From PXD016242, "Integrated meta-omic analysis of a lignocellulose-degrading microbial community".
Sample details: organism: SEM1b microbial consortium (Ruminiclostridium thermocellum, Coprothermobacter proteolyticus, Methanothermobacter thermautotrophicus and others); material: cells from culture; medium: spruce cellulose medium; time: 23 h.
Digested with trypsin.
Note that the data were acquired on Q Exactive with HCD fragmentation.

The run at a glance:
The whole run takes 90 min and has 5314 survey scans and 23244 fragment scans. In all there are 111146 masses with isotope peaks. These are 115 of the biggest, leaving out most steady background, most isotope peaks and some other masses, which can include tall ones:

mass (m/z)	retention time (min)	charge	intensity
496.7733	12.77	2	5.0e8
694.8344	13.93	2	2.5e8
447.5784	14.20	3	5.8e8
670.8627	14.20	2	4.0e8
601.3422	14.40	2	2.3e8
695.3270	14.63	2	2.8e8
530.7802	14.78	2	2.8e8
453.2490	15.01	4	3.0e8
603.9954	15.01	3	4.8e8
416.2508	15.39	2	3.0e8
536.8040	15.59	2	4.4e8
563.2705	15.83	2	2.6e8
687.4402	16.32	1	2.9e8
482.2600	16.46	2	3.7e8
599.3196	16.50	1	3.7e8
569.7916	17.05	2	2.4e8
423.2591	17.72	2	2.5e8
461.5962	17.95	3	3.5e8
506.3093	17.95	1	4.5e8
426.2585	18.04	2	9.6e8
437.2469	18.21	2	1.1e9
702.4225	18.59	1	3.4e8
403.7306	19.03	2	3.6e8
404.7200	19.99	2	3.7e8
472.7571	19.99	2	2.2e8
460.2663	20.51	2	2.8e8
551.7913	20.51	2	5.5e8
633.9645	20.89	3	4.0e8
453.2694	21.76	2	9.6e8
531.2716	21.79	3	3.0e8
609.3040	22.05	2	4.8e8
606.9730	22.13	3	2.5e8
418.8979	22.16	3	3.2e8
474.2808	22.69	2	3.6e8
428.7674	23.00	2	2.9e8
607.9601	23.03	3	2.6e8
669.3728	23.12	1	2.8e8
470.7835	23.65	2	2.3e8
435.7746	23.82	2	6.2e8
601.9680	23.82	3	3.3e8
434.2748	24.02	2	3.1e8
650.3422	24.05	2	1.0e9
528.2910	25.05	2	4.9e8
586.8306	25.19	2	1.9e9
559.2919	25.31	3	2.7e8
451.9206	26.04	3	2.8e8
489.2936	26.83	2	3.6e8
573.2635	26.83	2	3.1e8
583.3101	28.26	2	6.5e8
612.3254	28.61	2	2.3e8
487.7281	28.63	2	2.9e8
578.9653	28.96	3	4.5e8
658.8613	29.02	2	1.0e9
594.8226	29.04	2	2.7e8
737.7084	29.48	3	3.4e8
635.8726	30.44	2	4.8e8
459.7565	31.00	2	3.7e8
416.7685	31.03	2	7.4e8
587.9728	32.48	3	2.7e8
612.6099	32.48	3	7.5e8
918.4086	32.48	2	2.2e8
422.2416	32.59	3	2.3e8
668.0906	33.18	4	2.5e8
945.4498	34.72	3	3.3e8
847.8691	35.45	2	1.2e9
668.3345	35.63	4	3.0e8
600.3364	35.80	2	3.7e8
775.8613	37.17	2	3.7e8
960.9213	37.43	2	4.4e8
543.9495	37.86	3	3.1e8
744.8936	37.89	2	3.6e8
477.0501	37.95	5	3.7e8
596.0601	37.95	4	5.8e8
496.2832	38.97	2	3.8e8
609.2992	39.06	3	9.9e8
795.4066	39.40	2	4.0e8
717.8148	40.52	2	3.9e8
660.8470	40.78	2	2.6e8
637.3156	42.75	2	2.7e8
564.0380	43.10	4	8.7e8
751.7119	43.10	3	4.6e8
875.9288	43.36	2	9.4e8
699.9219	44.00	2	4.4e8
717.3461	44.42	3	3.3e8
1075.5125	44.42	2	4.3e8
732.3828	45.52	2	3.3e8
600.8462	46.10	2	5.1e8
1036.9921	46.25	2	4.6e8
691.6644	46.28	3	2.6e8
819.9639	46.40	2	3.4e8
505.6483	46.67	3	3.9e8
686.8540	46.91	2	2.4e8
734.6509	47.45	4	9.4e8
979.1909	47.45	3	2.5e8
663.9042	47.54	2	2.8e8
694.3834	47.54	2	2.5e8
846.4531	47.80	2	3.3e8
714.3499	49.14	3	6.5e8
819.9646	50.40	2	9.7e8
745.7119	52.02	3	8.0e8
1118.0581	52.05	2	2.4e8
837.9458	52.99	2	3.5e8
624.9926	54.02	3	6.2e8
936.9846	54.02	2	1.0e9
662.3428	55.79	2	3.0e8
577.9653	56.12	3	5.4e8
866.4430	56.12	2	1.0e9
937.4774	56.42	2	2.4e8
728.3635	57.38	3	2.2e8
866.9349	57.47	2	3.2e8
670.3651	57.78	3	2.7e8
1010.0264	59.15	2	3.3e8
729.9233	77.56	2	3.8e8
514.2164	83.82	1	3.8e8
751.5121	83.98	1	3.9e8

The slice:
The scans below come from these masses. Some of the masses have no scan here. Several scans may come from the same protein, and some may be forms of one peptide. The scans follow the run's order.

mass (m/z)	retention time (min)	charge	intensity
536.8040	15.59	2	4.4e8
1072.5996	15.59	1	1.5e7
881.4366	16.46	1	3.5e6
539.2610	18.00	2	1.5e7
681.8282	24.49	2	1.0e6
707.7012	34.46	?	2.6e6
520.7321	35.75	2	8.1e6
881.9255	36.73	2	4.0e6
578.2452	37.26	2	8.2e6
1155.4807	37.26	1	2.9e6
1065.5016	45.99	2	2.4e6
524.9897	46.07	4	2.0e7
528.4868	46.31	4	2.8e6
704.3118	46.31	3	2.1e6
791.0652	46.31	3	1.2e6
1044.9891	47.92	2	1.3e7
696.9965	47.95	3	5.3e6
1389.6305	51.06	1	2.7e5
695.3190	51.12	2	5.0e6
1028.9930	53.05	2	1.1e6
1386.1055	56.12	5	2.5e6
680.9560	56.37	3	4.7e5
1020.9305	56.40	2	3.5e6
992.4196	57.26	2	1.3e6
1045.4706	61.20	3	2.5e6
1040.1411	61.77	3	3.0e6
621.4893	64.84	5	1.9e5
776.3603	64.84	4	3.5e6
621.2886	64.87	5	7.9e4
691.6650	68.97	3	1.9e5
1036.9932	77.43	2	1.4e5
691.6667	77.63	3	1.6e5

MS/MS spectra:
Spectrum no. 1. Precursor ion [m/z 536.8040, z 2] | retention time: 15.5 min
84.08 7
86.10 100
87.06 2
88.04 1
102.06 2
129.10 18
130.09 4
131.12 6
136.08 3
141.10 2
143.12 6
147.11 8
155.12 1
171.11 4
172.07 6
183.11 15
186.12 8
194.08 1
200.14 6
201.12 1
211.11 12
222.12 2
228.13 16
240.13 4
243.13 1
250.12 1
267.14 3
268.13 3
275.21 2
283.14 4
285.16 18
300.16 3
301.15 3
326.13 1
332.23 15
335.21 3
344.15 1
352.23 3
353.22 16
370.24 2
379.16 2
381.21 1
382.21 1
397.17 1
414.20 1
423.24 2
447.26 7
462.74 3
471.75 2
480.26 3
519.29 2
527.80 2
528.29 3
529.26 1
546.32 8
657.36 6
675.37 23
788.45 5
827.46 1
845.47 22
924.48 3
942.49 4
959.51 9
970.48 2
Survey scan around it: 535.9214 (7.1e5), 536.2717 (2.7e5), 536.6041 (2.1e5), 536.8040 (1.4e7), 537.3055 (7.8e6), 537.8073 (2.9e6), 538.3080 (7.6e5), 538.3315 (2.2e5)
Suggested sequence: LNGIEVDGKK [99%]
Identified fragments:
L/I immonium	86.10
y6	675.37
y8	845.47
b3	285.16
y1-H2O	129.10
b2	228.13
y3	332.23
b2-NH3	211.11
y9	959.51
y1	147.11
y5	546.32
int. GK	186.12
y4	447.26
K-NH3 immonium	84.08
a2	200.14
int. GI-CO	143.12
int. NG	172.07
y6-H2O	657.36
y7	788.45
y1-NH3	130.09
y9-NH3	942.49
int. GI	171.11
int. DGK	301.15
int. GIE	300.16
b3-H2O	267.14
y9++	480.26
parent-NH3++	528.29
b3-NH3	268.13
E immonium	102.06
y9-NH3++	471.75
y2	275.21
y8++	423.24
parent-H2O++	527.80
N immonium	87.06
int. EVD-H2O	326.13
y8-H2O	827.46
D immonium	88.04
int. IE	243.13
int. NGIE	414.20
b4-NH3	381.21
int. EVD	344.15

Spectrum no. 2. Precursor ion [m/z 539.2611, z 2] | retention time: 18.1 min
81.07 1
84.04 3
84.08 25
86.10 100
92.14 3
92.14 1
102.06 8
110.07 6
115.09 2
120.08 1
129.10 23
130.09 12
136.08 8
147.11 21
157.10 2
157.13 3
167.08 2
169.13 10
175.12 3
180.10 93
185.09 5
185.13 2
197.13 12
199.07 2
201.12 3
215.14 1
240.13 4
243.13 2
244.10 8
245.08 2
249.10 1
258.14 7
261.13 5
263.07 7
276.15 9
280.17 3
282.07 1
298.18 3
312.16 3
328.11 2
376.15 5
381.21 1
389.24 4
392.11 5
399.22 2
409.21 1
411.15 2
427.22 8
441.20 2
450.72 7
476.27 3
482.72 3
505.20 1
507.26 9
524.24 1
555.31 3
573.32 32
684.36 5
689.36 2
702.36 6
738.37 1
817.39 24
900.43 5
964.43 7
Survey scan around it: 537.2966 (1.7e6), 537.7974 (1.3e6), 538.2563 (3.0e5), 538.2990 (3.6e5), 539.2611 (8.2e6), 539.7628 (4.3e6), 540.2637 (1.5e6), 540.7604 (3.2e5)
Suggested sequence: LM(+15.99)DEPSLEK [99%]
Identified fragments:
L/I immonium	86.10
y5	573.32
K-NH3 immonium	84.08
y7	817.39
y1-H2O	129.10
y1	147.11
y1-NH3	130.09
b2-CH4SO	197.13
y2	276.15
parent-CH4SO++	507.26
E immonium	102.06
int. EPSL	427.22
y2-H2O	258.14
y8-CH4SO++	450.72
y8	964.43
int. M(+15.99)D	263.07
y6	702.36
b3	376.15
y8-CH4SO	900.43
int. M(+15.99)DE	392.11
int. PS	185.09
y6-H2O	684.36
b2	261.13
y3	389.24
int. PSL-H2O	280.17
int. SL	201.12
E-H2O immonium	84.04
y4	476.27
y8++	482.72
b3-CH4SO	312.16
y5-H2O	555.31
int. PSL	298.18
int. DE	245.08
int. PS-H2O	167.08
b4-CH4SO	441.20
int. PS-CO	157.10
int. LE	243.13
b7-CH4SO	738.37
b4	505.20
int. LE-CO	215.14

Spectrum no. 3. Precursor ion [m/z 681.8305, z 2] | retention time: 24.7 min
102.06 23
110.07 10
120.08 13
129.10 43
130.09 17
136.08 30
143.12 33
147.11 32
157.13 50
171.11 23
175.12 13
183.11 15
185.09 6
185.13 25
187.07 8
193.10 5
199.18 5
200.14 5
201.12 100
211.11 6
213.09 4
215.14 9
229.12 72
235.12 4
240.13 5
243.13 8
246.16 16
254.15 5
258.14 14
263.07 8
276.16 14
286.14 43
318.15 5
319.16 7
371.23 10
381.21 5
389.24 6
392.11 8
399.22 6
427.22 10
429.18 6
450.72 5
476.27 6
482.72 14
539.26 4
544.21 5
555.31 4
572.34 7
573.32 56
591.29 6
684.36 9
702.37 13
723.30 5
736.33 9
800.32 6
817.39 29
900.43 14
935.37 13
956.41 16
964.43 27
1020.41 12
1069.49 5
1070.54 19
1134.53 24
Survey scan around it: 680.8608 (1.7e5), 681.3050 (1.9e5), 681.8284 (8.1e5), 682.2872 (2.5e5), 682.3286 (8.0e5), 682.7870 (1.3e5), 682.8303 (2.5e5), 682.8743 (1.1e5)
Relative to scan 2, the neutral mass is about 285.14 Da heavier. Recurring here: that scan's y2, y3, y4, y5, y6, y7, y8 and y8++.
Suggested sequence: VEGLM(+15.99)DEPSLEK [99%]
Identified fragments:
a2	201.12
b2	229.12
y5	573.32
b3	286.14
y1-H2O	129.10
int. GL-CO	143.12
y1	147.11
y7	817.39
y8	964.43
y10	1134.53
int. GL	171.11
E immonium	102.06
y10-CH4SO	1070.54
y1-NH3	130.09
b9-H2O	956.41
y2	276.16
y8++	482.72
y8-CH4SO	900.43
a3	258.14
y6	702.37
y3-H2O	371.23
int. EPSL	427.22
y6-H2O	684.36
int. LE-CO	215.14
int. LE	243.13
int. M(+15.99)DE	392.11
int. M(+15.99)D	263.07
int. EG	187.07
y4	476.27
y3	389.24
b4	399.22
b2-H2O	211.11
int. PS	185.09
int. GLM(+15.99)	318.15
y8-CH4SO++	450.72
b4-H2O	381.21
b10-H2O	1069.49
y5-H2O	555.31
y9++	539.26

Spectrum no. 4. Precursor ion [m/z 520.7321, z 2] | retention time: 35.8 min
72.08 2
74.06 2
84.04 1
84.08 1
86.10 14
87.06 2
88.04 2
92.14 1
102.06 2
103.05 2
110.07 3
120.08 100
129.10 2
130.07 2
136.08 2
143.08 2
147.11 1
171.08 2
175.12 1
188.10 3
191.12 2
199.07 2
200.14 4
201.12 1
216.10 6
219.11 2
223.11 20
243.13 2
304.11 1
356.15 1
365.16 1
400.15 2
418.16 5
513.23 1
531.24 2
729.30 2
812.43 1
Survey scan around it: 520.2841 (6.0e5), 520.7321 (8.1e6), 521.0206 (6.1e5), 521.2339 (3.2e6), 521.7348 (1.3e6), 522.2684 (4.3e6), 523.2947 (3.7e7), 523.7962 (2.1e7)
Suggested sequence: NTSDIESAFG [80%]
Identified fragments:
F immonium	120.08
y2	223.11
L/I immonium	86.10
b2	216.10
b4	418.16
a2	188.10
T immonium	74.06
E immonium	102.06
b2-NH3	199.07
int. AF-CO	191.12
b4-H2O	400.15
b5	531.24
a1	87.06
b7-H2O	729.30
D immonium	88.04
int. IE	243.13
int. AF	219.11
E-H2O immonium	84.04
int. TSD	304.11
b5-H2O	513.23

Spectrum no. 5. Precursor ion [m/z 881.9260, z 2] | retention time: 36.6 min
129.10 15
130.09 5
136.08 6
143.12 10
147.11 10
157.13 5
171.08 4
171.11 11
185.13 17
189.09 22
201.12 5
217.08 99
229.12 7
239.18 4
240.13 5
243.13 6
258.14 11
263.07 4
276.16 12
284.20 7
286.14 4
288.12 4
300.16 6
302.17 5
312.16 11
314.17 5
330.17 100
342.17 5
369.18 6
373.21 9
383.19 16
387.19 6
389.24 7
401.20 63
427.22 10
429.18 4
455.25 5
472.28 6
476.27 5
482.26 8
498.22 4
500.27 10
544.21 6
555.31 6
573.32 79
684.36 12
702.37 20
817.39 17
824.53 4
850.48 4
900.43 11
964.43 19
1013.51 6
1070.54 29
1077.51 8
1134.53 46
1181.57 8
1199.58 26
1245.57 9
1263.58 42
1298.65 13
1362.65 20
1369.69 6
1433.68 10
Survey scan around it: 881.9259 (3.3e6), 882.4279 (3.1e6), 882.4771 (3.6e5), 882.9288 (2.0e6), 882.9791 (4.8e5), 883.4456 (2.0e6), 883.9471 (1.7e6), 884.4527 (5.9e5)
Relative to scan 3, the neutral mass is about 400.19 Da heavier. The peaks in common include scan 3's y2, y3, y4, y5, y6, y7, y8 and y10.
Suggested sequence: SELAVEGLM(+15.99)DEPSLEK [99%]
Identified fragments:
b3	330.17
b2	217.08
y5	573.32
b4	401.20
y10	1134.53
y11	1263.58
y10-CH4SO	1070.54
y11-CH4SO	1199.58
a2	189.09
y12	1362.65
y6	702.37
y8	964.43
y7	817.39
int. LA	185.13
b4-H2O	383.19
y1-H2O	129.10
y12-CH4SO	1298.65
y6-H2O	684.36
y2	276.16
y2-H2O	258.14
b3-H2O	312.16
int. AV	171.11
y8-CH4SO	900.43
b5	500.27
int. EPSL	427.22
y13	1433.68
y1	147.11
int. AV-CO	143.12
y11-H2O	1245.57
a4	373.21
b5-H2O	482.26
y9	1077.51
int. VE	229.12
int. LAV	284.20
y3	389.24
int. EL	243.13
a5	472.28
y13-CH4SO	1369.69
y5-H2O	555.31
y9-CH4SO	1013.51
int. AVE	300.16
a3	302.17
int. ELA	314.17
y1-NH3	130.09
y4	476.27
int. SL	201.12
int. LA-CO	157.13
int. M(+15.99)D	263.07
int. VEG	286.14

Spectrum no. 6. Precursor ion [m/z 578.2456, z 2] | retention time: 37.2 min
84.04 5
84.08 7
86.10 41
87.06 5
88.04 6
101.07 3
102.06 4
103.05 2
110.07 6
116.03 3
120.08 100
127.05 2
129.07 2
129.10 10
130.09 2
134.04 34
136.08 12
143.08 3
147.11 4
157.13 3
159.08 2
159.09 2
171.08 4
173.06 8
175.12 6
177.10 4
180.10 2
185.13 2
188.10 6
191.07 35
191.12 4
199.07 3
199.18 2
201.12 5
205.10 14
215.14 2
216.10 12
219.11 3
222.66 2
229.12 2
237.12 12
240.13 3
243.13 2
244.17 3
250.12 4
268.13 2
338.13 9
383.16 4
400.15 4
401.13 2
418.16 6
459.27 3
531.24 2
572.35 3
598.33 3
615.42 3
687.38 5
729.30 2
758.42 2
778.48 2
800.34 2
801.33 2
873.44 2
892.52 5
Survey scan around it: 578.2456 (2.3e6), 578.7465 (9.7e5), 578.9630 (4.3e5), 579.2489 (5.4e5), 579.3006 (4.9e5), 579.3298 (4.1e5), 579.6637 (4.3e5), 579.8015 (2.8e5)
Suggested sequence: NTSDIESAFGD [99%]
Identified fragments:
F immonium	120.08
L/I immonium	86.10
y2	191.07
y1	134.04
int. FG	205.10
b2	216.10
y3	338.13
y2-H2O	173.06
D immonium	88.04
b4	418.16
a2	188.10
int. DI-CO	201.12
a1	87.06
E-H2O immonium	84.04
E immonium	102.06
int. FG-CO	177.10
int. AF-CO	191.12
b4-H2O	400.15
b2-NH3	199.07
y1-H2O	116.03
int. AF	219.11
b7-H2O	729.30
int. SA	159.08
int. IE-CO	215.14
int. DI	229.12
int. IE	243.13
b8-NH3	801.33
b5	531.24
b4-NH3	401.13
b8-H2O	800.34

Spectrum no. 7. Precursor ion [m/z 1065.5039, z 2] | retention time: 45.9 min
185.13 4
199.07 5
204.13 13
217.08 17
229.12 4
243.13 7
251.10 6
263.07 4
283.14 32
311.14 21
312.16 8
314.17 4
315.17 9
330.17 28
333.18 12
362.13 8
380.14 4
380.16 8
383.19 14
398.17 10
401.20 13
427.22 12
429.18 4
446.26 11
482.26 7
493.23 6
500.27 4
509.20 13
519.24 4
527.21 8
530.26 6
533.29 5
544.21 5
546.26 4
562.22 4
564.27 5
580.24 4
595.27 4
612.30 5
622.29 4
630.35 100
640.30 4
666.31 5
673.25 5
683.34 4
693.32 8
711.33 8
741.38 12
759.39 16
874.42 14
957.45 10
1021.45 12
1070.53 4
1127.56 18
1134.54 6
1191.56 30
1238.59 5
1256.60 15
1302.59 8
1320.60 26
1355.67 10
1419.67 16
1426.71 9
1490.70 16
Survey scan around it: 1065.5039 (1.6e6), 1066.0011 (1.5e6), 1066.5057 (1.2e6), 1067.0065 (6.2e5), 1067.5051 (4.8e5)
Suggested sequence: FYSELAVEGLM(+15.99)DEPSLEK(+57.02) [70%]
Identified fragments:
y5	630.35
a2	283.14
y10	1191.56
int. SEL	330.17
y11	1320.60
b2	311.14
y10-CH4SO	1127.56
int. SE	217.08
y12	1419.67
y6	759.39
y13	1490.70
y11-CH4SO	1256.60
y7	874.42
int. SELA	401.20
b4-H2O	509.20
y1	204.13
int. EPSL	427.22
y6-H2O	741.38
y2	333.18
y8	1021.45
y3	446.26
b3	398.17
y12-CH4SO	1355.67
y8-CH4SO	957.45
y2-H2O	315.17
y13-CH4SO	1426.71
b6	711.33
b3-H2O	380.16
b4	527.21
int. YSE-H2O	362.13
b6-H2O	693.32
int. SEL-H2O	312.16
y11-H2O	1302.59
int. EL	243.13
int. YSEL	493.23
y9	1134.54
int. YS	251.10
a5	612.30
y4	533.29
int. SE-H2O	199.07
a6	683.34
int. YSE	380.14
int. ELA	314.17
b5-H2O	622.29
b5	640.30
int. LA	185.13
int. VE	229.12
y9-CH4SO	1070.53
int. M(+15.99)D	263.07

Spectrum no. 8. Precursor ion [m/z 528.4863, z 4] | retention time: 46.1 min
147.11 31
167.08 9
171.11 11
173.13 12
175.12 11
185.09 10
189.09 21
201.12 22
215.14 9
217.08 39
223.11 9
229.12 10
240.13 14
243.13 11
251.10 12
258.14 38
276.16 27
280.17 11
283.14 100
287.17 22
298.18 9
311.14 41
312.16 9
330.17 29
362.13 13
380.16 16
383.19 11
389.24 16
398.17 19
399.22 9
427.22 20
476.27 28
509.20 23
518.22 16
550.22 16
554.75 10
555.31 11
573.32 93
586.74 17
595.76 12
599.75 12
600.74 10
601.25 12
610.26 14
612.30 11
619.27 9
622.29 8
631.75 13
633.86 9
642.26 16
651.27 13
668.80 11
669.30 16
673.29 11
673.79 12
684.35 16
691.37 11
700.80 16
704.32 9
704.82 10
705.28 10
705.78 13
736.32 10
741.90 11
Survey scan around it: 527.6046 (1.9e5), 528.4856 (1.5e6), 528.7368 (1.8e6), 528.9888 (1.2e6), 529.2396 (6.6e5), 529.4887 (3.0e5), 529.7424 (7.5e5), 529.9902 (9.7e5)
Relative to scan 5, this peptide measures about 348.08 Da heavier. Shared peaks include that scan's y1, y2, y3, y4 and y5.
Suggested sequence: FYSELAVEGLM(+15.99)DEPSLEK and a calcium ion in place of two protons (+37.947 Da), position not fixed by the fragments [90%]
Identified fragments:
a2	283.14
y5	573.32
b2	311.14
int. SE	217.08
y2-H2O	258.14
y1	147.11
int. SEL	330.17
y4	476.27
y2	276.16
b4-H2O	509.20
y5++	287.17
int. SL	201.12
int. SE-CO	189.09
int. EPSL	427.22
b3	398.17
y10++	586.74
y12++	700.80
b3-H2O	380.16
y3	389.24
y6-H2O	684.35
y12-CH4SO++ isotope	669.30
y11-H2O++	642.26
y11++	651.27
int. SL-CO	173.13
int. YS	251.10
y5-H2O	555.31
y12-CH4SO++	668.80
int. PSL-H2O	280.17
int. AV	171.11
int. EL	243.13
y13++	736.32
int. PS	185.09
y10-CH4SO++	554.75
int. VE	229.12
y13-CH4SO++ isotope	704.82
int. YS-CO	223.11
int. PS-H2O	167.08
y11-CH4SO++	619.27
int. VEGL	399.22
int. EL-CO	215.14
y13-CH4SO++	704.32
int. PSL	298.18
int. SEL-H2O	312.16
b5-H2O	622.29

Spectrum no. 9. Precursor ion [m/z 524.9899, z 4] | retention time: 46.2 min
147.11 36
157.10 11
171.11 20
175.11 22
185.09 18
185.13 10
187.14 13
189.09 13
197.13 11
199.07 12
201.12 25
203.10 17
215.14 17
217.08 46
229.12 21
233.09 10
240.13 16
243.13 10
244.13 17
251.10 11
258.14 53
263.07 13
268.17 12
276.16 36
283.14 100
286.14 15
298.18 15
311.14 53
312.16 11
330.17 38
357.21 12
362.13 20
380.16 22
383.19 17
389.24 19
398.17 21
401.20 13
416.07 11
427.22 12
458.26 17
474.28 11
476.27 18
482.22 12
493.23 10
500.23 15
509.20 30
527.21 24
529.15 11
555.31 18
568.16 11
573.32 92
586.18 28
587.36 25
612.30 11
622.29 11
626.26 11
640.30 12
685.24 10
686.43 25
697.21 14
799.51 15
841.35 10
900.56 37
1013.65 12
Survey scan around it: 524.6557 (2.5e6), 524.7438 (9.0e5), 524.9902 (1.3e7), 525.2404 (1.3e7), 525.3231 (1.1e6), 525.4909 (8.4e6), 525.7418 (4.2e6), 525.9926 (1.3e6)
Against scan 8, the neutral mass is about 13.99 Da lighter. The peaks in common include scan 8's b2, b3, y1, y2, y3, y4 and y5.
Suggested sequence: FYSELAVEGLM(+15.99)DEPSLEK and an aluminium ion in place of three protons (+23.958 Da), position not fixed by the fragments [90%]
Identified fragments:
a2	283.14
y5	573.32
y2-H2O	258.14
b2	311.14
int. SE	217.08
int. SEL	330.17
y2	276.16
y1	147.11
b4-H2O	509.20
int. SL	201.12
b4	527.21
b3-H2O	380.16
b3	398.17
int. VE	229.12
int. AV	171.11
y3	389.24
y5-H2O	555.31
int. PS	185.09
y4	476.27
int. EL-CO	215.14
y4-H2O	458.26
int. PSL	298.18
int. VEG	286.14
int. SELA	401.20
int. SE-CO	189.09
int. EPSL	427.22
int. SE-H2O	199.07
b5	640.30
int. M(+15.99)D(+23.96)E	416.07
int. SEL-H2O	312.16
b5-H2O	622.29
int. PS-CO	157.10
int. LM(+15.99)D(+23.96)E	529.15
a5	612.30
int. YS	251.10
int. LA	185.13
int. YS-H2O	233.09
int. YSEL	493.23
y7	841.35
int. EL	243.13

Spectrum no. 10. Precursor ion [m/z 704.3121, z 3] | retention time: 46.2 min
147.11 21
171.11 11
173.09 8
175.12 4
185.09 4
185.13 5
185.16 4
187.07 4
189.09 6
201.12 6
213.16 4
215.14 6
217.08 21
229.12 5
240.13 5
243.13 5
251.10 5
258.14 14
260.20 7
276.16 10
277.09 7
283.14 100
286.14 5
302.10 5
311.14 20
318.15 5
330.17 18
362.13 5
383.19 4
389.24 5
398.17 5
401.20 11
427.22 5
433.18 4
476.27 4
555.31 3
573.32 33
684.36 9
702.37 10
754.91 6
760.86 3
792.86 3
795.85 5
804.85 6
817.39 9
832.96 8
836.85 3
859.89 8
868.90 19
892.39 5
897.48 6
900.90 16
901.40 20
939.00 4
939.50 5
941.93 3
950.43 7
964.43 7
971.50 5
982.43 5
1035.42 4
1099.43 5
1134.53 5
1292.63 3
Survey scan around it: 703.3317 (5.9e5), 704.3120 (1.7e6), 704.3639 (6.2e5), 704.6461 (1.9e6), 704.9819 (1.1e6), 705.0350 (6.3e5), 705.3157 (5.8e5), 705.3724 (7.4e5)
Same neutral mass as scan 8, in a different charge state and at about the same time. A modification may sit on another residue here, which would move the fragments between the two sites. Recurring here: scan 8's b2, b3, y1, y2, y3, y4 and y5.
Suggested sequence: FYSELAVEGLM(+15.99)DEPSLEK and a calcium ion in place of two protons (+37.947 Da), position not fixed by the fragments [90%]
Identified fragments:
a2	283.14
y5	573.32
int. SE	217.08
y1	147.11
b2	311.14
y16++ isotope	901.40
y16-CH4SO++	868.90
int. SEL	330.17
y16++	900.90
y2-H2O	258.14
int. AV	171.11
int. SELA	401.20
y2	276.16
y6	702.37
y7	817.39
y6-H2O	684.36
y8	964.43
y17-CH4SO++	950.43
int. SL	201.12
int. EL-CO	215.14
int. SE-CO	189.09
int. EPSL	427.22
y16-NH3++	892.39
int. GLM(+15.99)	318.15
int. EL	243.13
y17++	982.43
y3	389.24
y10	1134.53
b3	398.17
int. LA	185.13
int. YS	251.10
int. PS	185.09
y4	476.27
int. GLM(+15.99)D	433.18
y14++	792.86
y5-H2O	555.31
y14-CH4SO++	760.86

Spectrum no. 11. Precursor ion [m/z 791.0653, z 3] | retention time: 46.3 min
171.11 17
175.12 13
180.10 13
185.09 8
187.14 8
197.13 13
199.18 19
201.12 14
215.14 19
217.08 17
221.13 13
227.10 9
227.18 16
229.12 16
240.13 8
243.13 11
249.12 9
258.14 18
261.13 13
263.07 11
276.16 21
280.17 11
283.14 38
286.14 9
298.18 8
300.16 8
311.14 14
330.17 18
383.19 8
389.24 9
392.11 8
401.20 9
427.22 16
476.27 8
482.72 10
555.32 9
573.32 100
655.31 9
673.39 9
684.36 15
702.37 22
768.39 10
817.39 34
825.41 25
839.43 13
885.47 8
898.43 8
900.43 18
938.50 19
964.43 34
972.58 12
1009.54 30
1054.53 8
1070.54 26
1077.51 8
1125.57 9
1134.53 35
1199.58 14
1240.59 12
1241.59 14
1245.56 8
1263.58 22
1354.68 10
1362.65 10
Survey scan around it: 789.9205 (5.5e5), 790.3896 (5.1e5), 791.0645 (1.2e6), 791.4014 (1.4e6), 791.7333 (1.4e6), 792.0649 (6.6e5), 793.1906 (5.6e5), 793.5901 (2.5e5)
Compared with scan 5, the neutral mass is about 608.34 Da heavier. Shared peaks include scan 5's y5, y6, y7, y8, y9, y10, y11 and y12. Moved by the same mass: scan 5's b2 to 825.41 (b7 here), b3 to 938.50 (b8 here), b4 to 1009.54 (b9 here).
Suggested sequence: GIKFYSELAVEGLM(+15.99)DEPSLEK [99%]
Identified fragments:
y5	573.32
int. FY-CO	283.14
y10	1134.53
y7	817.39
y8	964.43
b9	1009.54
y10-CH4SO	1070.54
b7	825.41
y11	1263.58
y6	702.37
y2	276.16
int. EL-CO	215.14
b8	938.50
int. SEL	330.17
y2-H2O	258.14
y8-CH4SO	900.43
b2	171.11
int. SE	217.08
int. EPSL	427.22
int. VE	229.12
y6-H2O	684.36
int. SL	201.12
y11-CH4SO	1199.58
int. FY	311.14
int. LM(+15.99)	261.13
int. EL	243.13
int. M(+15.99)D	263.07
int. PSL-H2O	280.17
y12	1362.65
y8++	482.72
int. EP	227.10
y5-H2O	555.32
y3	389.24
int. SELA	401.20
int. VEG	286.14
y4	476.27
int. AVE	300.16
y11-H2O	1245.56
int. PS	185.09
int. M(+15.99)DE	392.11
int. PSL	298.18
y9	1077.51

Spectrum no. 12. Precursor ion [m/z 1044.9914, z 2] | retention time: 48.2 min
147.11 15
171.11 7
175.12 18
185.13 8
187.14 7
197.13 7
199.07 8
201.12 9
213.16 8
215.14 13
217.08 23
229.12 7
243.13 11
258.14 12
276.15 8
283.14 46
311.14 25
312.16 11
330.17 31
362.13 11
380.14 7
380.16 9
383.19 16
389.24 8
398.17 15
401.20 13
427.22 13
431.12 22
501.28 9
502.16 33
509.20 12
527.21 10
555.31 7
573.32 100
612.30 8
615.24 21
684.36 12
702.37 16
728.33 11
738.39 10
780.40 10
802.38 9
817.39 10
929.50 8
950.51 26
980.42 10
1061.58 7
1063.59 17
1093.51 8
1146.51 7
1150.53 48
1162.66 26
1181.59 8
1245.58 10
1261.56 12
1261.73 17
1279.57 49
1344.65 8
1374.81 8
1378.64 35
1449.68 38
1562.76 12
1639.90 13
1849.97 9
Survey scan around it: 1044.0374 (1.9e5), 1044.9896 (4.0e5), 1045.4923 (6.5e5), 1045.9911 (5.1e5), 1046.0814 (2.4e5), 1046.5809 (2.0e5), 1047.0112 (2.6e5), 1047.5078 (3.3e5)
Relative to scan 9, the neutral mass is about 7.96 Da lighter. The peaks in common include that scan's b2, b3, b4, y1, y2, y3 and y5.
Suggested sequence: FYSELAVEGLM(+31.99)DEPSLEK [90%]
Identified fragments:
y5	573.32
y11	1279.57
y10	1150.53
a2	283.14
y13	1449.68
y12	1378.64
int. SEL	330.17
b2	311.14
int. SE	217.08
y6	702.37
y1	147.11
b3	398.17
int. SELA	401.20
int. EL-CO	215.14
int. EPSL	427.22
y2-H2O	258.14
y11-H2O	1261.56
b4-H2O	509.20
y6-H2O	684.36
y14	1562.76
int. SEL-H2O	312.16
int. YSE-H2O	362.13
int. EL	243.13
y8	980.42
b4	527.21
y7	817.39
b3-H2O	380.16
int. SL	201.12
y9	1093.51
y3	389.24
int. LA	185.13
int. SE-H2O	199.07
y2	276.15
int. YSE	380.14
int. AV	171.11
int. VE	229.12
y5-H2O	555.31

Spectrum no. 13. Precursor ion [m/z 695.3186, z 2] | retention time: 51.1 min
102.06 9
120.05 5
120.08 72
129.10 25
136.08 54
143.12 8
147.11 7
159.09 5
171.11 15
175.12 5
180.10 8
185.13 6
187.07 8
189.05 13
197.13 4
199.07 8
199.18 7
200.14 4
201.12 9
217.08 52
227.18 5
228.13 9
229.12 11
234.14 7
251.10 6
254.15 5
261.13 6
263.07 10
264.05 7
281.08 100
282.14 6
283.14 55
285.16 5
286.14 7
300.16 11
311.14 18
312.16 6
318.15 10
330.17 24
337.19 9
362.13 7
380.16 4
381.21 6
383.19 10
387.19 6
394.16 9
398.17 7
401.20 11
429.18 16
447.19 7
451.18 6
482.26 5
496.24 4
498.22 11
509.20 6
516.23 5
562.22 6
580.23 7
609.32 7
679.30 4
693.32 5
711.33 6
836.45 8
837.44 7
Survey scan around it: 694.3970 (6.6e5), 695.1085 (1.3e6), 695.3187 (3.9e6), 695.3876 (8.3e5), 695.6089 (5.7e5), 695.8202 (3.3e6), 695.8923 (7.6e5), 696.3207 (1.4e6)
Compared with scan 12, the neutral mass is about 699.35 Da lighter. The peaks in common include that scan's b2 and b3. Shifted by that mass: scan 12's y8 to 281.08 (y2 here), y9 to 394.16 (y3 here), y10 to 451.18 (y4 here), y11 to 580.23 (y5 here), y12 to 679.30 (y6 here).
Suggested sequence: FYSELAVEGLM(+15.99)D [99%]
Identified fragments:
y2	281.08
F immonium	120.08
a2	283.14
Y immonium	136.08
y2-CH4SO	217.08
y3-CH4SO	330.17
b2	311.14
int. AV	171.11
int. VE	229.12
int. AVE	300.16
int. SELA	401.20
int. GLM(+15.99)	318.15
y2-H2O	263.07
int. VE-CO	201.12
E immonium	102.06
y3	394.16
int. AV-CO	143.12
int. EG	187.07
int. VEG	286.14
y5	580.23
b3	398.17
int. EGLM(+15.99)	447.19
y4-CH4SO	387.19
int. AVE-H2O	282.14
int. LA	185.13
y4	451.18
y5-H2O	562.22
b4-H2O	509.20
int. LM(+15.99)	261.13
int. YS	251.10
b6	711.33
y5-CH4SO	516.23
b6-H2O	693.32
y6	679.30
b3-H2O	380.16

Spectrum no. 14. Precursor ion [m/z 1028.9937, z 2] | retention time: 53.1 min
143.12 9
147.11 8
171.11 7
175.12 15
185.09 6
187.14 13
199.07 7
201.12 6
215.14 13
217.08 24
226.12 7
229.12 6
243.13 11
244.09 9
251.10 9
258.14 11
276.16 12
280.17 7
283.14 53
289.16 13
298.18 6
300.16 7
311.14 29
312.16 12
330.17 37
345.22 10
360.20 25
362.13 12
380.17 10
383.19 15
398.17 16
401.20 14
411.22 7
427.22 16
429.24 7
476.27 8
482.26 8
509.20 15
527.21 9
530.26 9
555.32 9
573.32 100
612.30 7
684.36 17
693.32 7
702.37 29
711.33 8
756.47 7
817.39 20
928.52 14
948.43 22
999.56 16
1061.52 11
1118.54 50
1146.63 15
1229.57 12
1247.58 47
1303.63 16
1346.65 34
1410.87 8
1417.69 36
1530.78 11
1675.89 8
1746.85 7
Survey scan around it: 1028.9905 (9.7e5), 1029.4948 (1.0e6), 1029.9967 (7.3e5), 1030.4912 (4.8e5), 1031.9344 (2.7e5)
Compared with scan 12, the neutral mass is about 32.00 Da lighter. Shared peaks include that scan's b2, b3, b4, y1, y2, y5, y6 and y7. Moved by the same mass: that scan's y8 to 948.43, y9 to 1061.52, y10 to 1118.54, y11 to 1247.58, y12 to 1346.65.
Suggested sequence: FYSELAVEGLMDEPSLEK [99%]
Identified fragments:
y5	573.32
a2	283.14
y10	1118.54
y11	1247.58
int. SEL	330.17
y13	1417.69
y12	1346.65
b2	311.14
y6	702.37
int. SE	217.08
y8	948.43
y7	817.39
y6-H2O	684.36
b3	398.17
int. EPSL	427.22
b4-H2O	509.20
int. SELA	401.20
int. EL-CO	215.14
y11-H2O	1229.57
int. SEL-H2O	312.16
y2	276.16
int. EL	243.13
y14	1530.78
y2-H2O	258.14
y9	1061.52
int. YS	251.10
int. AV-CO	143.12
b4	527.21
y5-H2O	555.32
b6	711.33
y4	476.27
y1	147.11
int. PSL-H2O	280.17
int. SE-H2O	199.07
b6-H2O	693.32
y16	1746.85
int. AV	171.11
int. AVE	300.16
int. PS	185.09
int. VE	229.12
int. SL	201.12
int. PSL	298.18

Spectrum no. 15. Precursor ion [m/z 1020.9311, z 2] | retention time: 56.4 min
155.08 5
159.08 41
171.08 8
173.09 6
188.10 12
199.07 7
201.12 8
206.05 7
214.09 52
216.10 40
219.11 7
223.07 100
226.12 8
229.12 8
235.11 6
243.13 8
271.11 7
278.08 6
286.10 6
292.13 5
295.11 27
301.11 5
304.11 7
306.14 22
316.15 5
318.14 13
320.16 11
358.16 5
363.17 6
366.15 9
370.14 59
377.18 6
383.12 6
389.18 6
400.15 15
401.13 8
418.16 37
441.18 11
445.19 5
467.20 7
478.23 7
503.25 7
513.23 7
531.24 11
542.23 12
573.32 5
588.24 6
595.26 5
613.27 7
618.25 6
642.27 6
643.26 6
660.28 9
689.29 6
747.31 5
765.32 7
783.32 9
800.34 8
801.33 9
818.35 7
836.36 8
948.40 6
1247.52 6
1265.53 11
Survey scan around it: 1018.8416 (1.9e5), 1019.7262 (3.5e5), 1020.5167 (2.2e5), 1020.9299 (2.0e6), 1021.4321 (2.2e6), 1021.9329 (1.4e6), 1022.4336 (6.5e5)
Compared with scan 6, the neutral mass is about 885.37 Da heavier. Recurring here: that scan's b2, b4 and b5.
Suggested sequence: NTSDIESAFGDGAYATAFM(+15.99)G [99%]
Identified fragments:
y2	223.07
y3	370.14
y2-CH4SO	159.08
b2	216.10
b4	418.16
int. FM(+15.99)	295.11
y3-CH4SO	306.14
b4-H2O	400.15
a2	188.10
y5	542.23
b5	531.24
b13	1265.53
y4	441.18
int. TAF	320.16
b6	660.28
int. AFM(+15.99)	366.15
b8-NH3	801.33
int. IE	243.13
b8-H2O	800.34
int. DI-CO	201.12
int. DI	229.12
b4-NH3	401.13
b8	818.35
int. TSD	304.11
b2-NH3	199.07
int. TAFM(+15.99)	467.20
int. AF	219.11
a5	503.25
y6	613.27
b5-H2O	513.23
y5-CH4SO	478.23
b6-H2O	642.27
int. AT	173.09
b3-NH3	286.10
int. AY	235.11
b9-NH3	948.40
b6-NH3	643.26
y4-CH4SO	377.18
b13-H2O	1247.52
int. SAFG	363.17
int. SDI	316.15
int. GAY	292.13
int. AT-H2O	155.08
y6-H2O	595.26
b7	747.31
int. SDIE	445.19
int. GDGA	301.11
int. DIE	358.16

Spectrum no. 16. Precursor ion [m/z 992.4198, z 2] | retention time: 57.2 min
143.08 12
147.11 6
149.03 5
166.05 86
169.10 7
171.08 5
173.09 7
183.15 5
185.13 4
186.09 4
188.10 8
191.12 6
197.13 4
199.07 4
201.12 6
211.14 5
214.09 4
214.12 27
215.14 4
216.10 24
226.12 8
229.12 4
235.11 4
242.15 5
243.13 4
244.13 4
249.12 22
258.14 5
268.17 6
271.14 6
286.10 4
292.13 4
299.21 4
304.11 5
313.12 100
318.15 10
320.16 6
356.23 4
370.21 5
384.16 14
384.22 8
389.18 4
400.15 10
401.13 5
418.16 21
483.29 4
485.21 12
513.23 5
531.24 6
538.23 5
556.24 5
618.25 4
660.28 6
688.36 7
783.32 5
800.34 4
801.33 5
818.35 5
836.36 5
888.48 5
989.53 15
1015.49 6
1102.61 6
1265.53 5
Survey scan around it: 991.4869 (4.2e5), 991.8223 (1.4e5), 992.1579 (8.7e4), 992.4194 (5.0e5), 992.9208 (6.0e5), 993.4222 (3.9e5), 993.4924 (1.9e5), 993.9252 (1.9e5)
Against scan 15, the neutral mass is about 57.02 Da lighter. Shared peaks include scan 15's b2, b4, b5, b6, b8 and b13. Shifted by that mass: that scan's y2 to 166.05 (y1 here), y3 to 313.12 (y2 here), y4 to 384.16 (y3 here), y5 to 485.21 (y4 here), y6 to 556.24 (y5 here).
Suggested sequence: NTSDIESAFGDGAYATAFM(+15.99) [99%]
Identified fragments:
y2	313.12
y1	166.05
b2	216.10
y2-CH4SO	249.12
b4	418.16
y3	384.16
y4	485.21
b4-H2O	400.15
int. ATA-H2O	226.12
a2	188.10
int. AT	173.09
int. DI-CO	201.12
y3-CH4SO	320.16
b5	531.24
b6	660.28
b13	1265.53
b4-NH3	401.13
b8-NH3	801.33
y5-H2O	538.23
y5	556.24
int. TSD	304.11
b8	818.35
b5-H2O	513.23
int. IE	243.13
int. DI	229.12
int. ATA	244.13
int. AY	235.11
int. GAY	292.13
b2-NH3	199.07
b8-H2O	800.34
int. IE-CO	215.14
b3-NH3	286.10

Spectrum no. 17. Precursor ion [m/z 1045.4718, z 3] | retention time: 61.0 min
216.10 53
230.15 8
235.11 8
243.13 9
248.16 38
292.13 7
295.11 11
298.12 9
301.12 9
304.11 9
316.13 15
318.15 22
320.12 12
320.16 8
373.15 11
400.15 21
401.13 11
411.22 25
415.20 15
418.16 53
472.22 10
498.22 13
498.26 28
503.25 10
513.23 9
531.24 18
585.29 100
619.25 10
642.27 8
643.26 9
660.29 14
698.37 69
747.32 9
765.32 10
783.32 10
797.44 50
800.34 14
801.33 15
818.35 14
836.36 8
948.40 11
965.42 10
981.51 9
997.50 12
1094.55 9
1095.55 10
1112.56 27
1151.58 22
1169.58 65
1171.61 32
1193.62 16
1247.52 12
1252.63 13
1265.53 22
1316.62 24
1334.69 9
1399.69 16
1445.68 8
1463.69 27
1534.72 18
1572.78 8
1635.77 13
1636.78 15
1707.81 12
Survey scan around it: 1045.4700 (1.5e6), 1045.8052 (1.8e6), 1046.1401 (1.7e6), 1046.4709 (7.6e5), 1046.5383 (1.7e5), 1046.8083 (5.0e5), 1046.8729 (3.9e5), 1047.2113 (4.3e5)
Against scan 15, this peptide measures about 1093.55 Da heavier. Shared peaks include that scan's b2, b4, b5, b6, b7, b8 and b13. Moved by the same mass: that scan's y2 to 1316.62 (y11 here), y3 to 1463.69 (y12 here), y4 to 1534.72 (y13 here), y5 to 1635.77 (y14 here).
Suggested sequence: NTSDIESAFGDGAYATAFM(+15.99)GPW(+31.99)VISSYTK [90%]
Identified fragments:
y5	585.29
y6	698.37
y10	1169.58
b4	418.16
b2	216.10
y7	797.44
y2	248.16
y4	498.26
y12	1463.69
y9	1112.56
y3	411.22
y11	1316.62
int. W(+31.99)V	318.15
b13	1265.53
y10-H2O	1151.58
b4-H2O	400.15
y13	1534.72
b5	531.24
y12-CH4SO	1399.69
b8-NH3	801.33
int. PW(+31.99)	316.13
int. PW(+31.99)V	415.20
y14 isotope	1636.78
b8-H2O	800.34
b6	660.29
b8	818.35
y14	1635.77
y11-CH4SO	1252.63
b13-H2O	1247.52
y8-H2O	997.50
int. FGD	320.12
int. FM(+15.99)	295.11
int. GPW(+31.99)	373.15
b4-NH3	401.13
b9-NH3	948.40
a5	503.25
b9	965.42
int. GPW(+31.99)V	472.22
y9-H2O isotope	1095.55
y9-H2O	1094.55
int. TSD	304.11
b5-H2O	513.23
b6-NH3	643.26
int. GDGA	301.12
b7	747.32
int. IE	243.13
int. TAF	320.16
int. AY	235.11
y2-H2O	230.15
b6-H2O	642.27
y12-H2O	1445.68
int. GAY	292.13

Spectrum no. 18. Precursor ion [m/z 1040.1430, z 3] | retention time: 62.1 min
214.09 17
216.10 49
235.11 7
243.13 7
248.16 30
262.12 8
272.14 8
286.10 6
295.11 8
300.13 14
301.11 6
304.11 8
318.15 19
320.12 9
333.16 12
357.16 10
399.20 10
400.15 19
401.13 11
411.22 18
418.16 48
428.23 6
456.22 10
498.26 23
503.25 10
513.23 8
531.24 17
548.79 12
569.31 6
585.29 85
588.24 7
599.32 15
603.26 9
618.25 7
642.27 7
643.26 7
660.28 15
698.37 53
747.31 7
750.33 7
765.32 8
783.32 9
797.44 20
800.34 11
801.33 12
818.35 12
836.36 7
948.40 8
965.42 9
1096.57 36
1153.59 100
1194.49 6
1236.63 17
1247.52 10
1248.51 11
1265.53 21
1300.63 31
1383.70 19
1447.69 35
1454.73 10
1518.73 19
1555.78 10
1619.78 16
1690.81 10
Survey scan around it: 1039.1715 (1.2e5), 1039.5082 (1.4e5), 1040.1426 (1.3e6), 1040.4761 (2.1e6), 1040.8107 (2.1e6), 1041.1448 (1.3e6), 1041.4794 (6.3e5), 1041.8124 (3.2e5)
Compared with scan 17, the neutral mass is about 15.99 Da lighter. Recurring here: that scan's b9, b13, y2, y3, y4, y5, y6 and y7. Shifted by that mass: scan 17's y9 to 1096.57, y10 to 1153.59, y11 to 1300.63, y12 to 1447.69, y13 to 1518.73.
Suggested sequence: NTSDIESAFGDGAYATAFM(+15.99)GPW(+15.99)VISSYTK [65%]; alternatively NTSDIESAFGDGAYATAFM(+15.99)GP(+15.99)WVISSYTK [10%]
The doubt is over which residue is modified.
Identified fragments for the leading candidate:
y10	1153.59
y5	585.29
y6	698.37
b2	216.10
b4	418.16
y9	1096.57
y12	1447.69
y11	1300.63
y2	248.16
y4	498.26
b13	1265.53
y7	797.44
b4-H2O	400.15
y13	1518.73
y12-CH4SO	1383.70
y3	411.22
y11-CH4SO	1236.63
b5	531.24
y14	1619.78
b6	660.28
int. PW(+15.99)VIS	599.32
int. PW(+15.99)	300.13
b8-NH3	801.33
b8	818.35
y9++	548.79
b13-NH3	1248.51
b8-H2O	800.34
b4-NH3	401.13
a5	503.25
y13-CH4SO	1454.73
y15	1690.81
int. GPW(+15.99)V	456.22
b13-H2O	1247.52
y14-CH4SO	1555.78
int. GPW(+15.99)	357.16
int. PW(+15.99)V	399.20
b9	965.42
int. FGD	320.12
int. FM(+15.99)	295.11
b9-NH3	948.40
int. PW(+15.99)-CO	272.14
b5-H2O	513.23
int. TSD	304.11
b6-H2O	642.27
int. AY	235.11
b6-NH3	643.26
b7	747.31
int. IE	243.13
int. GDGA	301.11
b3-NH3	286.10
b12	1194.49

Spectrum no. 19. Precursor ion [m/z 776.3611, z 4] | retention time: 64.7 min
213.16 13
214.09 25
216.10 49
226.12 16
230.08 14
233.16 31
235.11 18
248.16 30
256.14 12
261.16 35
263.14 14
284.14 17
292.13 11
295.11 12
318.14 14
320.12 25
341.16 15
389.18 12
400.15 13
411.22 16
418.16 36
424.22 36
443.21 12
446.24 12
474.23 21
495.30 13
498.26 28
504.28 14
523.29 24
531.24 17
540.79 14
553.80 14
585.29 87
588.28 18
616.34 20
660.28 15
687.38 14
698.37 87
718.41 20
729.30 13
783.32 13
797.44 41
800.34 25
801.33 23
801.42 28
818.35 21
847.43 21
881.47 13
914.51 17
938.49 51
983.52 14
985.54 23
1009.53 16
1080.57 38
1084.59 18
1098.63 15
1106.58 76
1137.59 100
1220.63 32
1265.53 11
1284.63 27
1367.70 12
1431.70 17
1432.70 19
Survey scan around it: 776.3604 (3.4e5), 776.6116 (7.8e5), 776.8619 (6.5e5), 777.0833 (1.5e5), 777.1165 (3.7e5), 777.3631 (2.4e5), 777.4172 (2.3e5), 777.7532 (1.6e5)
Against scan 17, this peptide measures about 31.98 Da lighter. Shared peaks include that scan's b8, b13, y2, y3, y4, y5, y6 and y7. Shifted by that mass: scan 17's y9 to 1080.57, y10 to 1137.59, y11 to 1284.63, y12 to 1431.70.
Suggested sequence: NTSDIESAFGDGAYATAFM(+15.99)GPWVISSYTK [99%]
Identified fragments:
y10	1137.59
y5	585.29
y6	698.37
b2	216.10
y7	797.44
y9	1080.57
b4	418.16
y2	248.16
y4	498.26
y11	1284.63
int. FGD	320.12
b8-H2O	800.34
b8-NH3	801.33
b8	818.35
y12 isotope	1432.70
int. AY	235.11
y5-H2O++	284.14
b5	531.24
y12	1431.70
y3	411.22
b6	660.28
int. GPW	341.16
y8	983.52
int. GDG	230.08
y9++	540.79
int. VI	213.16
b4-H2O	400.15
b7-H2O	729.30
int. FM(+15.99)	295.11
y12-CH4SO	1367.70
int. GAY	292.13
b13	1265.53
Another precursor seems to contribute: FLYVIPTFQNPAGYTLSLER (3+, m/z 777.08): b2 261.16, b3 424.22, y4 504.28, b4 523.29, y6 718.41, y7 881.47, y8 938.49, y9 1009.53, y10 1106.58, y11 1220.63

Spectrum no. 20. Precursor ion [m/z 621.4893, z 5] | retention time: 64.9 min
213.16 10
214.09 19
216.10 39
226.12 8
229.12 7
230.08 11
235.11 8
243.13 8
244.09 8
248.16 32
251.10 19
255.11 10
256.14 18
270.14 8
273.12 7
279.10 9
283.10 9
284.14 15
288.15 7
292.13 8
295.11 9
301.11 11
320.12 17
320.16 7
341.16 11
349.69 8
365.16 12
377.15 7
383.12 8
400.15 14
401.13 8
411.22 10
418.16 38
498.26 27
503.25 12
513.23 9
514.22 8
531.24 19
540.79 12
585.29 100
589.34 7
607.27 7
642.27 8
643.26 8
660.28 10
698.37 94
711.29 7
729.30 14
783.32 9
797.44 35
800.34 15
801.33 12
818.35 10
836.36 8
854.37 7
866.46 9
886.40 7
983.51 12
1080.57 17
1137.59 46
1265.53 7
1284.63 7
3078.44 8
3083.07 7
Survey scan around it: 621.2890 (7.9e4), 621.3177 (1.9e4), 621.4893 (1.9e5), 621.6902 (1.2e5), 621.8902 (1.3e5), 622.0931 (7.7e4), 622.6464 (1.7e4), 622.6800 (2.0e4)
Suggested sequence: NTSDIESAFGDGAYATAFM(+15.99)GPWVISSYTK as its M+1 isotope [99%]
Identified fragments:
y5	585.29
y6	698.37
y10	1137.59
b2	216.10
b4	418.16
y7	797.44
y2	248.16
y4	498.26
int. SY	251.10
b5	531.24
int. FGD	320.12
y9	1080.57
y5-H2O++	284.14
b8-H2O	800.34
b7-H2O	729.30
b4-H2O	400.15
a5	503.25
y9++	540.79
y8	983.51
b8-NH3	801.33
int. GDGA	301.11
int. GPW	341.16
int. GDG	230.08
int. VI	213.16
y3	411.22
b6	660.28
b8	818.35
b5-H2O	513.23
int. FM(+15.99)	295.11
b4-NH3	401.13
int. DGA	244.09
b6-H2O	642.27
int. AY	235.11
int. GAY	292.13
int. IE	243.13
b6-NH3	643.26
b5-NH3	514.22
int. ISS-H2O	270.14
y6++	349.69
int. DI	229.12
b13	1265.53
int. FGDG	377.15
int. TAF	320.16
int. ISS	288.15
y11	1284.63

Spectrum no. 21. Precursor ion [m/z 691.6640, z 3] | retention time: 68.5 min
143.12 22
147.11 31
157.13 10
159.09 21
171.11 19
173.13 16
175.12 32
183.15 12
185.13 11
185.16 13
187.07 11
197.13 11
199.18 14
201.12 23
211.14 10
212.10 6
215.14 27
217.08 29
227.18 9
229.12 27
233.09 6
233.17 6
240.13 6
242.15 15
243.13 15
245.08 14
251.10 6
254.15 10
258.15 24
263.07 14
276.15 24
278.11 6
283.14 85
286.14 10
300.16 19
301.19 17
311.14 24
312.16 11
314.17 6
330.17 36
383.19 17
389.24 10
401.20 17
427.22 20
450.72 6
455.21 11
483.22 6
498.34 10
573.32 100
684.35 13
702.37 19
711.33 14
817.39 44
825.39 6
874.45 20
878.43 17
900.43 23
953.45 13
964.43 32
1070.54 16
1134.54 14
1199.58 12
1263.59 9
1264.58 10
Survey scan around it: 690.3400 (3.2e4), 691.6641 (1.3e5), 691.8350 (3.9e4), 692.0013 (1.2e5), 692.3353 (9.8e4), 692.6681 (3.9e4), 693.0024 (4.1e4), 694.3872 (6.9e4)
Against scan 14, the neutral mass is about 16.00 Da heavier. Shared peaks include scan 14's b2, b6, y1, y2, y5, y6 and y7. Moved by the same mass: that scan's y8 to 964.43, y10 to 1134.54, y11 to 1263.59.
Suggested sequence: FYSELAVEGLM(+15.99)DEPSLEK [99%]
Identified fragments:
y5	573.32
a2	283.14
y7	817.39
int. SEL	330.17
y8	964.43
y1	147.11
y2-H2O	258.15
y2	276.15
b2	311.14
y8-CH4SO	900.43
int. EPSL	427.22
y6	702.37
int. AVE	300.16
int. SELA	401.20
y10-CH4SO	1070.54
y10	1134.54
b6	711.33
y6-H2O	684.35
y11-CH4SO	1199.58
int. SEL-H2O	312.16
y3	389.24
int. VEG	286.14
y11	1263.59
int. ELA	314.17

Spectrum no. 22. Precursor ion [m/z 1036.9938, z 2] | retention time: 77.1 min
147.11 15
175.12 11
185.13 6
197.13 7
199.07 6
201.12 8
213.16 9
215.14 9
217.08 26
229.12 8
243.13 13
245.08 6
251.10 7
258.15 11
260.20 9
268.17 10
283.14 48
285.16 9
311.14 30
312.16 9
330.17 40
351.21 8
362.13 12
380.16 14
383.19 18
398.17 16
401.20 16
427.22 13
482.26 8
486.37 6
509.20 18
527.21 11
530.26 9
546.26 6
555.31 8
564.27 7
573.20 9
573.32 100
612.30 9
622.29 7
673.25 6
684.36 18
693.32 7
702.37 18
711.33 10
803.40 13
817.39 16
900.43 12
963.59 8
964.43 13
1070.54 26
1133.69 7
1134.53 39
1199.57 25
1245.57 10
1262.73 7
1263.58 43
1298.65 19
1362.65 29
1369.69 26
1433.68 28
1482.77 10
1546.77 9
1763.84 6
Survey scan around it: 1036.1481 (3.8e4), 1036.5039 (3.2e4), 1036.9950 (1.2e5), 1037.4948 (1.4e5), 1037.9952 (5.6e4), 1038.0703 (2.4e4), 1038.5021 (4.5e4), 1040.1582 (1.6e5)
The same neutral mass as scan 21, in a different charge state, but 9 min later. Shared peaks include that scan's b6, y1, y5, y6, y7, y8, y10 and y11.
Suggested sequence: FYSELAVEGLM(+15.99)DEPSLEK [99%]
Identified fragments:
y5	573.32
a2	283.14
y11	1263.58
int. SEL	330.17
y10	1134.53
b2	311.14
y12	1362.65
y13	1433.68
int. SE	217.08
y10-CH4SO	1070.54
y13-CH4SO	1369.69
y11-CH4SO	1199.57
y12-CH4SO	1298.65
y6	702.37
b4-H2O	509.20
y6-H2O	684.36
y7	817.39
b3	398.17
int. SELA	401.20
y1	147.11
b3-H2O	380.16
int. EPSL	427.22
int. EL	243.13
y8	964.43
y8-CH4SO	900.43
y2-H2O	258.15
b4	527.21
y14-CH4SO	1482.77
b6	711.33
y11-H2O	1245.57
y14	1546.77
int. SEL-H2O	312.16
y9-H2O++	530.26
int. EL-CO	215.14
int. SL	201.12
y5-H2O	555.31
int. VE	229.12
b6-H2O	693.32
int. YS	251.10
b5-H2O	622.29
int. LA	185.13
int. SE-H2O	199.07
int. DE	245.08

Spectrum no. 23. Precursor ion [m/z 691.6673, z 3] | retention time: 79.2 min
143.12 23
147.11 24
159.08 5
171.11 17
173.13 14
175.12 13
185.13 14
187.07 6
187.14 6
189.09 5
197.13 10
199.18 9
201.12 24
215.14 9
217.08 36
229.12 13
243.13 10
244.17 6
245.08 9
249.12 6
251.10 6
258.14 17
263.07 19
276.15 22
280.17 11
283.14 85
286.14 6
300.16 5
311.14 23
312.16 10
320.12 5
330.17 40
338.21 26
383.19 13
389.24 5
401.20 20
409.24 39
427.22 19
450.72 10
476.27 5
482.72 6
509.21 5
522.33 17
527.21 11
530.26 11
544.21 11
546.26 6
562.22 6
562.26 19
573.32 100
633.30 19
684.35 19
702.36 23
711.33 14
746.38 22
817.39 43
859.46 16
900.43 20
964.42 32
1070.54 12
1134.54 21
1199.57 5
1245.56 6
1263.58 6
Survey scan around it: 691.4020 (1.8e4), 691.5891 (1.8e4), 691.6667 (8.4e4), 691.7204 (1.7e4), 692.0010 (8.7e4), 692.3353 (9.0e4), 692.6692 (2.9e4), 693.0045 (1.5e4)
The same neutral mass as scan 22, at another charge, but 2 min later. Recurring here: scan 22's b6, y1, y5, y6, y7, y8, y10 and y11.
Suggested sequence: FYSELAVEGLM(+15.99)DEPSLEK [99%]
Identified fragments:
y5	573.32
a2	283.14
y7	817.39
int. SEL	330.17
int. SE	217.08
y8	964.42
y1	147.11
int. SL	201.12
b2	311.14
int. AV-CO	143.12
y6	702.36
y2	276.15
y10	1134.54
y8-CH4SO	900.43
int. SELA	401.20
int. EPSL	427.22
y6-H2O	684.35
int. M(+15.99)D	263.07
int. AV	171.11
y2-H2O	258.14
int. LA	185.13
b6	711.33
int. SL-CO	173.13
int. VE	229.12
y10-CH4SO	1070.54
b4	527.21
y9-H2O++	530.26
y8-CH4SO++	450.72
int. SEL-H2O	312.16
int. EL	243.13
int. DE	245.08
int. EL-CO	215.14
int. YS	251.10
y11-H2O	1245.56
y11	1263.58
y8++	482.72
int. VEG	286.14
int. EG	187.07
y4	476.27
b4-H2O	509.21
y3	389.24
int. EG-CO	159.08
int. SE-CO	189.09
y11-CH4SO	1199.57
int. AVE	300.16

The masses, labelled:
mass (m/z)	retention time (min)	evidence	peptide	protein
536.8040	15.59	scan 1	LNGIEVDGKK	Extracellular solute-binding protein family 1 (A3DE73)
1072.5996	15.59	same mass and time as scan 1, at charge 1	LNGIEVDGKK	Extracellular solute-binding protein family 1 (A3DE73)
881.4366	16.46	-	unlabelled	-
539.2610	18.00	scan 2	LM(+15.99)DEPSLEK	Extracellular solute-binding protein family 1 (A3DE73)
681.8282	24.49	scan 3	VEGLM(+15.99)DEPSLEK	Extracellular solute-binding protein family 1 (A3DE73)
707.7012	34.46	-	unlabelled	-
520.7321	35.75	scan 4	NTSDIESAFG (uncertain)	Extracellular solute-binding protein family 1 (A3DE73), if the peptide is right
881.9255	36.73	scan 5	SELAVEGLM(+15.99)DEPSLEK	Extracellular solute-binding protein family 1 (A3DE73)
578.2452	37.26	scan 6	NTSDIESAFGD	Extracellular solute-binding protein family 1 (A3DE73)
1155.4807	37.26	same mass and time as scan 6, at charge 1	NTSDIESAFGD	Extracellular solute-binding protein family 1 (A3DE73)
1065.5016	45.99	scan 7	FYSELAVEGLM(+15.99)DEPSLEK(+57.02) (uncertain)	Extracellular solute-binding protein family 1 (A3DE73), if the peptide is right
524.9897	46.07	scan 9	FYSELAVEGLM(+15.99)DEPSLEK + an aluminium ion in place of three protons (+23.958 Da) (site open)	Extracellular solute-binding protein family 1 (A3DE73)
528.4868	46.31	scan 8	FYSELAVEGLM(+15.99)DEPSLEK + a calcium ion in place of two protons (+37.947 Da) (site open)	Extracellular solute-binding protein family 1 (A3DE73)
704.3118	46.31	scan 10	FYSELAVEGLM(+15.99)DEPSLEK + a calcium ion in place of two protons (+37.947 Da) (site open)	Extracellular solute-binding protein family 1 (A3DE73)
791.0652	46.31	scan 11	GIKFYSELAVEGLM(+15.99)DEPSLEK	Extracellular solute-binding protein family 1 (A3DE73)
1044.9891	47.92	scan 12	FYSELAVEGLM(+31.99)DEPSLEK	Extracellular solute-binding protein family 1 (A3DE73)
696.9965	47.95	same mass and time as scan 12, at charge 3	FYSELAVEGLM(+31.99)DEPSLEK	Extracellular solute-binding protein family 1 (A3DE73)
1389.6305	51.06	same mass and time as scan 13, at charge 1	FYSELAVEGLM(+15.99)D	Extracellular solute-binding protein family 1 (A3DE73)
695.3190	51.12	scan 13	FYSELAVEGLM(+15.99)D	Extracellular solute-binding protein family 1 (A3DE73)
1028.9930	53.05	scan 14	FYSELAVEGLMDEPSLEK	Extracellular solute-binding protein family 1 (A3DE73)
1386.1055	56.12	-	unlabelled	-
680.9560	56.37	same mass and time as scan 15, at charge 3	NTSDIESAFGDGAYATAFM(+15.99)G	Extracellular solute-binding protein family 1 (A3DE73)
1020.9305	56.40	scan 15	NTSDIESAFGDGAYATAFM(+15.99)G	Extracellular solute-binding protein family 1 (A3DE73)
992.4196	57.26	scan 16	NTSDIESAFGDGAYATAFM(+15.99)	Extracellular solute-binding protein family 1 (A3DE73)
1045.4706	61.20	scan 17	NTSDIESAFGDGAYATAFM(+15.99)GPW(+31.99)VISSYTK	Extracellular solute-binding protein family 1 (A3DE73)
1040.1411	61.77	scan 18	NTSDIESAFGDGAYATAFM(+15.99)GPW(+15.99)VISSYTK (uncertain)	Extracellular solute-binding protein family 1 (A3DE73), if the peptide is right
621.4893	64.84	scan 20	NTSDIESAFGDGAYATAFM(+15.99)GPWVISSYTK as its M+1 isotope	Extracellular solute-binding protein family 1 (A3DE73)
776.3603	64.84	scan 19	NTSDIESAFGDGAYATAFM(+15.99)GPWVISSYTK	Extracellular solute-binding protein family 1 (A3DE73)
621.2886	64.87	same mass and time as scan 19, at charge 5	NTSDIESAFGDGAYATAFM(+15.99)GPWVISSYTK	Extracellular solute-binding protein family 1 (A3DE73)
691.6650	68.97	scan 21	FYSELAVEGLM(+15.99)DEPSLEK	Extracellular solute-binding protein family 1 (A3DE73)
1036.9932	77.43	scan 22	FYSELAVEGLM(+15.99)DEPSLEK	Extracellular solute-binding protein family 1 (A3DE73)
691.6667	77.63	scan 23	FYSELAVEGLM(+15.99)DEPSLEK	Extracellular solute-binding protein family 1 (A3DE73)

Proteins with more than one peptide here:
- Scans 1, 2, 3, 5, 6, 8, 9, 10, 11, 12, 13, 14, 15, 16, 17, 19, 20, 21, 22 and 23: 11 peptides of Extracellular solute-binding protein family 1 (Cthe_1020, A3DE73, Acetivibrio thermocellus). These scans cover residues 198-207 and 254-303 of its 459 residues. Scans 4, 7 and 18 may belong here too.